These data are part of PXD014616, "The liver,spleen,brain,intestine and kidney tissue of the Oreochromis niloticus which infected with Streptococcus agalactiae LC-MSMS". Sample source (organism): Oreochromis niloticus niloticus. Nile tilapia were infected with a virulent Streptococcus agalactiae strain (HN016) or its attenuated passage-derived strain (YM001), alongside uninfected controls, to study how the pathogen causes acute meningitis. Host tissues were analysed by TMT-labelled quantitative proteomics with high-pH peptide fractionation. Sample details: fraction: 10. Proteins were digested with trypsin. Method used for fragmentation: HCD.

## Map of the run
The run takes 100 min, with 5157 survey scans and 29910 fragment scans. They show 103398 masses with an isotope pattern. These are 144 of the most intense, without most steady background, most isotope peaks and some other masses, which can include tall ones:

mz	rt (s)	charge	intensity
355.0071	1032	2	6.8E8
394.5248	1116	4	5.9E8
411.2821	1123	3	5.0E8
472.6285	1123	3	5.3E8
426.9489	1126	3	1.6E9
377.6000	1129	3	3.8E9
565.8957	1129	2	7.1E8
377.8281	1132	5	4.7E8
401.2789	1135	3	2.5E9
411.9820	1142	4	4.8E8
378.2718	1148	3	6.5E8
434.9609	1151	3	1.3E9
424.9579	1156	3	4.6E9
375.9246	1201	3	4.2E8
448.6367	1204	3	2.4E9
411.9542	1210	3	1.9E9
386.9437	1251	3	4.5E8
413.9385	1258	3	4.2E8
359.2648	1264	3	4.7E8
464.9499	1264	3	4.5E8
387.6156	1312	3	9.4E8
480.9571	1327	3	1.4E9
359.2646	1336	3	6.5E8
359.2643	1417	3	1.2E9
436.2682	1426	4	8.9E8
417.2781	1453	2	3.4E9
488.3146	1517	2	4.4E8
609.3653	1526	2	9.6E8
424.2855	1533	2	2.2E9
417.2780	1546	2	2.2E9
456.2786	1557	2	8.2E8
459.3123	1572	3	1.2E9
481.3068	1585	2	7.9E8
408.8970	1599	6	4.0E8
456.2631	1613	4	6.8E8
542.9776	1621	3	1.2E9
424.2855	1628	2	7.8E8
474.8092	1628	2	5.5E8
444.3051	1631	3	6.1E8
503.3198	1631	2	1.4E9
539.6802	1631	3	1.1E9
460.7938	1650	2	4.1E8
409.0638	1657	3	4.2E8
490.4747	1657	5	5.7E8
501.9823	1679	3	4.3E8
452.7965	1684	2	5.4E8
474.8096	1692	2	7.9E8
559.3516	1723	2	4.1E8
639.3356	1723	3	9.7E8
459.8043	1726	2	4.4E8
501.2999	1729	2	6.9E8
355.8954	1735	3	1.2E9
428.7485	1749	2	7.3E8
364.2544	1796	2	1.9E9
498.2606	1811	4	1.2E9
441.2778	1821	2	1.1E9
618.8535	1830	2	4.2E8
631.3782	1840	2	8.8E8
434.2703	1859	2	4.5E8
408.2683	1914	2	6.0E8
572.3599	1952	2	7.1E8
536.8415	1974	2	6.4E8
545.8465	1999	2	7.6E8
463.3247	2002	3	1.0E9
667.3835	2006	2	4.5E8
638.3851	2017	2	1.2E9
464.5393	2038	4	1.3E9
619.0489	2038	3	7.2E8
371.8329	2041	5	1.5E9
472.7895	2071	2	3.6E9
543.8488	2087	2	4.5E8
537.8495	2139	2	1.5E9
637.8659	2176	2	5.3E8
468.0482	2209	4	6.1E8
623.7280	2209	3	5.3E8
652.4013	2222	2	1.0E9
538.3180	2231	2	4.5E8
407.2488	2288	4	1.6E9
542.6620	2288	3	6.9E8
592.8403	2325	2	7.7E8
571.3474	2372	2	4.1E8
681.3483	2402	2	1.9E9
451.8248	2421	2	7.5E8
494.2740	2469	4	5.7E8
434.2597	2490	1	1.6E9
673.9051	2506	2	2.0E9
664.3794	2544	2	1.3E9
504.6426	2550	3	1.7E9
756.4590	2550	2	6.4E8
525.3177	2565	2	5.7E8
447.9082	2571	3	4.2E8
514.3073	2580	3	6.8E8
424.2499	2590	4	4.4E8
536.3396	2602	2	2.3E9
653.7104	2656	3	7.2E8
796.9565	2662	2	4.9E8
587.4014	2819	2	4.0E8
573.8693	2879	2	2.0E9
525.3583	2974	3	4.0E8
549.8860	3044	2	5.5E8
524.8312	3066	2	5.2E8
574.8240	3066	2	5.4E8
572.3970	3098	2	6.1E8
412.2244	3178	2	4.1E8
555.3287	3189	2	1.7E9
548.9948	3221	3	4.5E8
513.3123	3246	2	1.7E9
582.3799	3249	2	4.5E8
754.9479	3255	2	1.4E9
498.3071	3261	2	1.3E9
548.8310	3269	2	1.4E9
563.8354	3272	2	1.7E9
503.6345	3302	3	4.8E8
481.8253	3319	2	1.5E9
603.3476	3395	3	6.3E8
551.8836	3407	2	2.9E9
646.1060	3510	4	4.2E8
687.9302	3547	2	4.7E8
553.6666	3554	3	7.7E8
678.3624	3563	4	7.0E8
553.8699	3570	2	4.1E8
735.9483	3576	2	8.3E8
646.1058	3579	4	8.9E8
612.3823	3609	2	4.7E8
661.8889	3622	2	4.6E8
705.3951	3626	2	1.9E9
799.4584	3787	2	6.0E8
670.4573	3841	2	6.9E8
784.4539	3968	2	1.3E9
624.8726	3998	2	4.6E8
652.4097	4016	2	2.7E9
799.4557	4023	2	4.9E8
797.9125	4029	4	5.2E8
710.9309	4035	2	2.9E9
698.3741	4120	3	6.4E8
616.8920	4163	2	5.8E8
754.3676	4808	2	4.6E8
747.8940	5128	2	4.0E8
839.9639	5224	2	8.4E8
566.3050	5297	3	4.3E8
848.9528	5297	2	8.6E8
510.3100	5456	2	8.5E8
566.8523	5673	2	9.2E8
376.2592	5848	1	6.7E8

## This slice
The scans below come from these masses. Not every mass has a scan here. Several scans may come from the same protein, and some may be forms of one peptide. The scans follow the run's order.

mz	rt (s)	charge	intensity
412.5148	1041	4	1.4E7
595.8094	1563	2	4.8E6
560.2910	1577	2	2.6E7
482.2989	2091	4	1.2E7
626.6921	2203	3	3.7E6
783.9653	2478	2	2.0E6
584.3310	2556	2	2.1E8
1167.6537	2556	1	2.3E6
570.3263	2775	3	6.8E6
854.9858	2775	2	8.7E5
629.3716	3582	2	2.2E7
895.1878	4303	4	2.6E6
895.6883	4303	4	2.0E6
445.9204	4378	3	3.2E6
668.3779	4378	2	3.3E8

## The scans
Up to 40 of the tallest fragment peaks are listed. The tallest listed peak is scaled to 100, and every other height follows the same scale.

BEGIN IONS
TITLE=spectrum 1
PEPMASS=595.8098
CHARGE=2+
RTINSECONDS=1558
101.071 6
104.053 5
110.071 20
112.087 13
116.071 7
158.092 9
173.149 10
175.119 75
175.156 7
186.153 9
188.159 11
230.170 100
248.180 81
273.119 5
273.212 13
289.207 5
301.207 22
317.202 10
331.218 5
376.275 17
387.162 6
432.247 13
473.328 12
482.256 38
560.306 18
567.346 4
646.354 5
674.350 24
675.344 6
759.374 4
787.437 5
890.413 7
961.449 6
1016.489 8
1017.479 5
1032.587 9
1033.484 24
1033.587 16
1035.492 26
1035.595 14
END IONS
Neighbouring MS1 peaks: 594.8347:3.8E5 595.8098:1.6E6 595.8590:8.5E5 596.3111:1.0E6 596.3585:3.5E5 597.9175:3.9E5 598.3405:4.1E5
Matches:
1. (tmt)-AMQNLNDR (confident, 99%)
What each peak is: imm(Q) (101.071), imm(M) (104.053), imm(R-NH3) (112.087), y1-NH3 (158.092), y1 (175.119), whole tag (230.170), y2-NH3 (273.119), a1 (273.212), b1 (301.207), y3-NH3 (387.162), b2 (432.247), b3 (560.306), a4 (646.354), b4 (674.350), y6 (759.374), b5 (787.437), y7 (890.413)

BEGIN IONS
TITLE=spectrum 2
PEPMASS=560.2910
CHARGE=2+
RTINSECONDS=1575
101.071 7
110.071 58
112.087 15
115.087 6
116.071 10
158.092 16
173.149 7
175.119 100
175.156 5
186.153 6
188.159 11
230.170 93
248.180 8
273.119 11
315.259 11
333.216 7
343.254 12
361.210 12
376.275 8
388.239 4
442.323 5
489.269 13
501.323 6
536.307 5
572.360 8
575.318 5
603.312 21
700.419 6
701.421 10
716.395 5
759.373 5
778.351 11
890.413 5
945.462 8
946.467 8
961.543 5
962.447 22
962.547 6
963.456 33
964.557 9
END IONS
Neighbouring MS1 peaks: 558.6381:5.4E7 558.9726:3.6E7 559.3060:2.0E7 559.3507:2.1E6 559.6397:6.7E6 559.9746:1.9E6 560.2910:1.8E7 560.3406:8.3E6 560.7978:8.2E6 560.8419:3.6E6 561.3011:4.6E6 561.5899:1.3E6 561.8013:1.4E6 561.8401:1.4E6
Against scan 1, this peptide measures about 71.04 Da lighter. The peaks in common include that scan's y1 and y6. Moved by the same mass: that scan's b2 to 361.210 (b1 here), b3 to 489.269 (b2 here), b4 to 603.312 (b3 here), b5 to 716.395 (b4 here).
Matches:
1. (tmt)-MQNLNDR (fairly confident, 95%)
What each peak is: imm(Q) (101.071), imm(R-NH3) (112.087), y1-NH3 (158.092), y1 (175.119), whole tag (230.170), y2-NH3 (273.119), a1 (333.216), b1 (361.210), b2 (489.269), a3 (575.318), b3 (603.312), b4 (716.395), y6 (759.373), b6 (945.462), b6 isotope (946.467)

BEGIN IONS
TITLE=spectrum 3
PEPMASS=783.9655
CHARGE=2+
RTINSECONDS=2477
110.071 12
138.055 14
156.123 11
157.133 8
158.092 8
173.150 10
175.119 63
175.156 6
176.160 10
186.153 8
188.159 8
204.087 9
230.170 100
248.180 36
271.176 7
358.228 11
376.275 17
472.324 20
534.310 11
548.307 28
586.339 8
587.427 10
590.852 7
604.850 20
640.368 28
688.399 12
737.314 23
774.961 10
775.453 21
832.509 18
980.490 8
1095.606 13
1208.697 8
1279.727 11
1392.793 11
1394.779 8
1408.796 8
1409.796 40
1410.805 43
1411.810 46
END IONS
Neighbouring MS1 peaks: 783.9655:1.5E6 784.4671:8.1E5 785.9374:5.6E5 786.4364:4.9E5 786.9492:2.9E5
Matches:
1. (tmt)-K(tmt)YESELAIR (confident, 99%)
What each peak is: y1-NH3 (158.092), y1 (175.119), whole tag (230.170), y2-NH3 (271.176), y4 (472.324), b5++ (548.307), b1 (587.427), b6++ (604.850), b7++ (640.368), y6 (688.399), precursor-H2O++ (774.961), precursor-NH3++ (775.453), b5 (1095.606), b6 (1208.697), b7 (1279.727)

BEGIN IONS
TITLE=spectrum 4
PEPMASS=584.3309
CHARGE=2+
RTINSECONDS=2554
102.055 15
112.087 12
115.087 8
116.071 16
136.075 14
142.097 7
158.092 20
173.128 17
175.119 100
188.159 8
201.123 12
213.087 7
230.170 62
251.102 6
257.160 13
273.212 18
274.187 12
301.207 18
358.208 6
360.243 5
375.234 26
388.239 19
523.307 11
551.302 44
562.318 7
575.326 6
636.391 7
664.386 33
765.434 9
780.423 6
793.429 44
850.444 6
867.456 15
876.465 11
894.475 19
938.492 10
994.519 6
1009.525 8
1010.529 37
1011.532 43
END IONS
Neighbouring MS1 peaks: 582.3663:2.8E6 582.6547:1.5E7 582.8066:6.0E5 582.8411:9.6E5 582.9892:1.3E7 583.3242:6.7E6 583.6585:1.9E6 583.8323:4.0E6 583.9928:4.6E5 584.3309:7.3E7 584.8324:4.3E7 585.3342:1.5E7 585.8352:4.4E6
Matches:
1. (tmt)-ASYLETVR (confident, 99%)
What each peak is: imm(E) (102.055), imm(R-NH3) (112.087), imm(Y) (136.075), y1-NH3 (158.092), internal TV-CO (173.128), y1 (175.119), internal TV (201.123), whole tag (230.170), internal SY (251.102), y2-NH3 (257.160), a1 (273.212), y2 (274.187), b1 (301.207), y3-NH3 (358.208), a2 (360.243), y3 (375.234), b2 (388.239), a3 (523.307), b3 (551.302), precursor-H2O++ (575.326), a4 (636.391), b4 (664.386), a5 (765.434), y6 (780.423), b5 (793.429), y7 (867.456), b6-H2O (876.465), b6 (894.475)

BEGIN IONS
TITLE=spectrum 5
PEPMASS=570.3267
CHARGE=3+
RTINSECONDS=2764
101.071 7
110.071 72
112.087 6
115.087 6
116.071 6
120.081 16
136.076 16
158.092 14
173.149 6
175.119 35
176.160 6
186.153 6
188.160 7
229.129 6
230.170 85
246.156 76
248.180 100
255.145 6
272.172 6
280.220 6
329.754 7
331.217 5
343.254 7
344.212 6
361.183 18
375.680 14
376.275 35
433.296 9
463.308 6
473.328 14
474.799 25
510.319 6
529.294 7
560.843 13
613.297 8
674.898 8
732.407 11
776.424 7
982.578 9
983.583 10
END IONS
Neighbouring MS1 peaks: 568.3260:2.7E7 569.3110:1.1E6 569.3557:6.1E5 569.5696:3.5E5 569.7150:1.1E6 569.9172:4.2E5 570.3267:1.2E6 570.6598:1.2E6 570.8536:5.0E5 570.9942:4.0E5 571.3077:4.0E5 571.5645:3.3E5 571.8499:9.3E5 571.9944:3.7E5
Matches:
1. (tmt)-K(tmt)VFDATIDN(deam)AR (confident, 99%)
What each peak is: imm(R-NH3) (112.087), imm(F) (120.081), y1-NH3 (158.092), y1 (175.119), y2-NH3 (229.129), whole tag (230.170), y2 (246.156), y3 (361.183), b4++ (474.799), b5++ (510.319), b6++ (560.843), b8++ (674.898), b9++ (732.407)

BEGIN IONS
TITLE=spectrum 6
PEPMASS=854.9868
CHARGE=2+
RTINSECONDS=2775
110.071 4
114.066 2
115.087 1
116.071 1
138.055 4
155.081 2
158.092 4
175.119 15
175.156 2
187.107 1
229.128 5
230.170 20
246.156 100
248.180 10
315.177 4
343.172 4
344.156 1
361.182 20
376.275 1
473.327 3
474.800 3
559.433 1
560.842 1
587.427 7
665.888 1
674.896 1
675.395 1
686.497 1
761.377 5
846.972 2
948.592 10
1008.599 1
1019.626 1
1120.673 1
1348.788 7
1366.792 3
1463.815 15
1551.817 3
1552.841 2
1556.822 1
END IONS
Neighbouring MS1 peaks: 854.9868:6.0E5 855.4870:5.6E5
The same neutral mass as scan 5, at another charge and at about the same time. Shared peaks include that scan's b6++, b8++, y1, y2 and y3.
Matches:
1. (tmt)-K(tmt)VFDATIDN(deam)AR (confident, 99%)
What each peak is: y1-NH3 (158.092), y1 (175.119), y2-NH3 (229.128), whole tag (230.170), y2 (246.156), y3-H2O (343.172), y3-NH3 (344.156), y3 (361.182), a1 (559.433), b6++ (560.842), b1 (587.427), b8-H2O++ (665.888), b8++ (674.896), b8++ isotope (675.395), b2 (686.497), y7 (761.377), b4 (948.592), b5 (1019.626), b6 (1120.673), b8 (1348.788), b9 (1463.815)

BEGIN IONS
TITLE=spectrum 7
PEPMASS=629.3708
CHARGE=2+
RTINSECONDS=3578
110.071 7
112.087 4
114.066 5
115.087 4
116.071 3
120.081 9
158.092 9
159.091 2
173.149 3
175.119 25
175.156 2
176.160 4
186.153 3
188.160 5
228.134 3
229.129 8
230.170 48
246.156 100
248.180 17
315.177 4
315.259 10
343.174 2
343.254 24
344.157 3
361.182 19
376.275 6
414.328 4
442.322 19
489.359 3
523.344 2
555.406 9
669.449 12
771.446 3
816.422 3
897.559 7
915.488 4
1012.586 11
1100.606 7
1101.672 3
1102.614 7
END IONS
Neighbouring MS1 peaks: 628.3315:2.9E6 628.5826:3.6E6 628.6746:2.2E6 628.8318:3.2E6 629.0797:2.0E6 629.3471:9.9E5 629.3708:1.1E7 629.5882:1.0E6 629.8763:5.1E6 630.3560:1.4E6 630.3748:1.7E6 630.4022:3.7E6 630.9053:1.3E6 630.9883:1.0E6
Matches:
1. (tmt)-LVLNIDN(deam)AR (confident, 99%)
What each peak is: imm(R-NH3) (112.087), y1-NH3 (158.092), y1 (175.119), internal LN (228.134), y2-NH3 (229.129), whole tag (230.170), y2 (246.156), a1 (315.259), y3-H2O (343.174), b1 (343.254), y3-NH3 (344.157), y3 (361.182), a2 (414.328), b2 (442.322), b3 (555.406), b4 (669.449), y7 (816.422), b6 (897.559), y8 (915.488), b7 (1012.586)

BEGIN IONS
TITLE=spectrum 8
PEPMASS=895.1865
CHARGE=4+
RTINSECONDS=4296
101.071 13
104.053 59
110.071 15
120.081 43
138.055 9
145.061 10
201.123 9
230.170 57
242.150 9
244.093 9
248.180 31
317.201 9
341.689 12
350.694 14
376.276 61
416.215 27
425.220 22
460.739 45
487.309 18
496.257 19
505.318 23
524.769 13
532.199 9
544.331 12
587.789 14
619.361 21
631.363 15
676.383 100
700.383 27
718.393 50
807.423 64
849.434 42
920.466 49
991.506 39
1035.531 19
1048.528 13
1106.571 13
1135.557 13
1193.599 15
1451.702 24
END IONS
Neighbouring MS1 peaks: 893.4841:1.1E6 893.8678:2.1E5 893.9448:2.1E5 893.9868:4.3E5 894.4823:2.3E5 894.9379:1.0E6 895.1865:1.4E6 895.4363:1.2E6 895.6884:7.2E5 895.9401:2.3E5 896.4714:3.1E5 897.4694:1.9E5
Matches:
1. (tmt)-SGLGSSMAAGSGAGGFSSSIQVSGNSADIMGNEK(tmt) via the M+1 peak (fairly confident, 90%)
What each peak is: imm(Q) (101.071), imm(M) (104.053), imm(F) (120.081), internal GS (145.061), internal SI (201.123), whole tag (230.170), internal IQ (242.150), internal NE (244.093), b1 (317.201), y1 (376.276), internal SSIQ (416.215), b3 (487.309), y2 (505.318), b4 (544.331), y3 (619.361), b5 (631.363), y4 (676.383), b6-H2O (700.383), b6 (718.393), y5 (807.423), b7 (849.434), b8 (920.466), b9 (991.506), y7 (1035.531), b10 (1048.528), y8 (1106.571), b11 (1135.557), y9 (1193.599), y12 (1451.702)

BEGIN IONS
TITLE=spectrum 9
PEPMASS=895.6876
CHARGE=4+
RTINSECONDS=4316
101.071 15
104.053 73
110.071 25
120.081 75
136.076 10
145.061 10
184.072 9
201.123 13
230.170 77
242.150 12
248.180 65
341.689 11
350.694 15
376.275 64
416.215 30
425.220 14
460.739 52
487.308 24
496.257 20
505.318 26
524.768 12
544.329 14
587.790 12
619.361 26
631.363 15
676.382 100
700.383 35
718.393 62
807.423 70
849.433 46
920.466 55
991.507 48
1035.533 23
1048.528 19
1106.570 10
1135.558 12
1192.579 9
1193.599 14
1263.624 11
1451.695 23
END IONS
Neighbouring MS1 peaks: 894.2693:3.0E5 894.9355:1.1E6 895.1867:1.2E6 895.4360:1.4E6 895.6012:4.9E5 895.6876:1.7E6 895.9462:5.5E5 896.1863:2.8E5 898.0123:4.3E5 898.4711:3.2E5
Matches:
1. (tmt)-SGLGSSMAAGSGAGGFSSSIQVSGNSADIMGNEK(tmt) via the M+3 peak (fairly confident, 85%)
2. (tmt)-SGLGSSMAAGSGAGGFSSSIQ(deam)VSGNSADIMGNEK(tmt) via the M+2 peak (doubtful, 5%)
3. (tmt)-SGLGSSMAAGSGAGGFSSSIQVSGN(deam)SADIMGNEK(tmt) via the M+2 peak (doubtful, 5%)
What each peak is, taking the likeliest candidate: imm(Q) (101.071), imm(M) (104.053), imm(F) (120.081), internal GS (145.061), internal SI (201.123), whole tag (230.170), internal IQ (242.150), y1 (376.275), internal SSIQ (416.215), b3 (487.308), y2 (505.318), b4 (544.329), y3 (619.361), b5 (631.363), y4 (676.382), b6-H2O (700.383), b6 (718.393), y5 (807.423), b7 (849.433), b8 (920.466), b9 (991.507), y7 (1035.533), b10 (1048.528), y8 (1106.570), b11 (1135.558), b12 (1192.579), y9 (1193.599), b13 (1263.624), y12 (1451.695)

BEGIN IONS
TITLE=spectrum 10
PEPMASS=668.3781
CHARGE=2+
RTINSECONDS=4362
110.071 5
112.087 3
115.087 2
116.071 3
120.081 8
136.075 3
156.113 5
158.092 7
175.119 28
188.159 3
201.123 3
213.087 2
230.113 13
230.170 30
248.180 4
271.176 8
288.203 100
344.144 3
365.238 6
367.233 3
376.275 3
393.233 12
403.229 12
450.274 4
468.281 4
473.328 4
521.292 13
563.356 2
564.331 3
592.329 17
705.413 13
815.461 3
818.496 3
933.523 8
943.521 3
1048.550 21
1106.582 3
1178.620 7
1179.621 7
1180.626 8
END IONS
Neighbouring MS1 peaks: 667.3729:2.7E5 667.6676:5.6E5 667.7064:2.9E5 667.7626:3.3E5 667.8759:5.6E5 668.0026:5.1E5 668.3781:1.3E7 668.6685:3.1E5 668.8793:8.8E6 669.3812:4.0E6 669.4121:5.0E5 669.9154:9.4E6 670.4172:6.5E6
Matches:
1. (tmt)-YQAILDDLR (confident, 99%)
What each peak is: imm(R-NH3) (112.087), imm(Y) (136.075), y1-NH3 (158.092), y1 (175.119), whole tag (230.170), y2-NH3 (271.176), y2 (288.203), internal LDD (344.144), a1 (365.238), b1 (393.233), y3 (403.229), b2 (521.292), a3 (564.331), b3 (592.329), b4 (705.413), y7 (815.461), b5 (818.496), b6 (933.523), y8 (943.521), b7 (1048.550)

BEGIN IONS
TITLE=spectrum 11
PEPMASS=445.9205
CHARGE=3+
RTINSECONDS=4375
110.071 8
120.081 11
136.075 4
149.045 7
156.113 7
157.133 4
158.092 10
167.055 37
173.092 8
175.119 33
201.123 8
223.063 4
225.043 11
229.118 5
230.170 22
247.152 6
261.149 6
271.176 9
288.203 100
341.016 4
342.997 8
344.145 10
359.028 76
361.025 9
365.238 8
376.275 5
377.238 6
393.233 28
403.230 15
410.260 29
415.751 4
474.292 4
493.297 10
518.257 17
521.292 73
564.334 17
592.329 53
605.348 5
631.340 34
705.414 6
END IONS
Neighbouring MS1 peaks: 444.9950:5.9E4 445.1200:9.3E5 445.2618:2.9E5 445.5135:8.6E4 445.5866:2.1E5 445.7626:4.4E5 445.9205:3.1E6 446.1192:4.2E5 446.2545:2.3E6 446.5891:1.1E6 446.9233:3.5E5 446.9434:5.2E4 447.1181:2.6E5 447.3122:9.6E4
The same neutral mass as scan 10, at another charge and at about the same time. Recurring here: scan 10's b1, b2, b3, b4, y1, y2 and y3.
Matches:
1. (tmt)-YQAILDDLR (confident, 99%)
What each peak is: imm(Y) (136.075), y1-NH3 (158.092), y1 (175.119), internal LD-CO (201.123), internal LD (229.118), whole tag (230.170), y2-NH3 (271.176), y2 (288.203), internal LDD (344.145), a1 (365.238), b1 (393.233), y3 (403.230), a2 (493.297), y4 (518.257), b2 (521.292), a3 (564.334), b3 (592.329), y5 (631.340), b4 (705.414)

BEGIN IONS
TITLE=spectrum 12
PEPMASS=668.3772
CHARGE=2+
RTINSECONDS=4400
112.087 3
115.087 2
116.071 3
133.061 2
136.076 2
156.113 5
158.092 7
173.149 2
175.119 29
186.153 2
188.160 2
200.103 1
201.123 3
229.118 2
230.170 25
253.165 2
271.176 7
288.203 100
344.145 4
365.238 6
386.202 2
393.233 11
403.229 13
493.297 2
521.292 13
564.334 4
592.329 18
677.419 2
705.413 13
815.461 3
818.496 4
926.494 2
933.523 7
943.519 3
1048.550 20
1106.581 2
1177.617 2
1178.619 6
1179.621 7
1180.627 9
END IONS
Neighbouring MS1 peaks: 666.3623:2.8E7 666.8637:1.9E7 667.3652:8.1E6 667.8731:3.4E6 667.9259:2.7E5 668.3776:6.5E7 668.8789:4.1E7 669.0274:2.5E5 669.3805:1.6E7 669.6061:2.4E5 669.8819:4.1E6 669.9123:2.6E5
The same neutral mass as scan 11, at another charge and at about the same time. Shared peaks include scan 11's b1, b2, b3, b4, y1, y2 and y3.
Matches:
1. (tmt)-YQAILDDLR (confident, 99%)
What each peak is: imm(R-NH3) (112.087), imm(Y) (136.076), y1-NH3 (158.092), y1 (175.119), internal QA (200.103), internal LD-CO (201.123), internal LD (229.118), whole tag (230.170), y2-NH3 (271.176), y2 (288.203), internal LDD (344.145), a1 (365.238), y3-NH3 (386.202), b1 (393.233), y3 (403.229), a2 (493.297), b2 (521.292), a3 (564.334), b3 (592.329), a4 (677.419), b4 (705.413), y7 (815.461), b5 (818.496), y8-NH3 (926.494), b6 (933.523), y8 (943.519), b7 (1048.550)

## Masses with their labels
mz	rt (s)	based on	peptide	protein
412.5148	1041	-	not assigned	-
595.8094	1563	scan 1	(tmt)-AMQNLNDR	krt18a.1 (or a close relative)
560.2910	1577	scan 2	(tmt)-MQNLNDR	krt18a.1 (or a close relative)
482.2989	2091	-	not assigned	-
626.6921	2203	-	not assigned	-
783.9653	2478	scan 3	(tmt)-K(tmt)YESELAIR	krt18a.1 (or a close relative)
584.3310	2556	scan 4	(tmt)-ASYLETVR	krt18a.1 (or a close relative)
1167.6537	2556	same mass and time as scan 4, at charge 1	(tmt)-ASYLETVR	krt18a.1 (or a close relative)
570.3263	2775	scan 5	(tmt)-K(tmt)VFDATIDN(deam)AR	krt18a.1 (or a close relative)
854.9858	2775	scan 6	(tmt)-K(tmt)VFDATIDN(deam)AR	krt18a.1 (or a close relative)
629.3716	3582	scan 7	(tmt)-LVLNIDN(deam)AR	krt18a.1 (or a close relative)
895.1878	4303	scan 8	(tmt)-SGLGSSMAAGSGAGGFSSSIQVSGNSADIMGNEK(tmt) via the M+1 peak	krt18a.1 (or a close relative)
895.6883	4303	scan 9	(tmt)-SGLGSSMAAGSGAGGFSSSIQVSGNSADIMGNEK(tmt) via the M+3 peak	krt18a.1 (or a close relative)
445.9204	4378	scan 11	(tmt)-YQAILDDLR	krt18a.1 (or a close relative)
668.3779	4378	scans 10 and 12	(tmt)-YQAILDDLR	krt18a.1 (or a close relative)

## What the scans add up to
- Scans 1, 2, 3, 4, 5, 6, 7, 8, 9, 10, 11 and 12: 8 peptides of Keratin 18a, tandem duplicate 1 (krt18a.1, I3JRH6). These scans cover residues 69-102, 104-111, 113-120, 150-158, 160-179 and 188-196 of its 451 residues.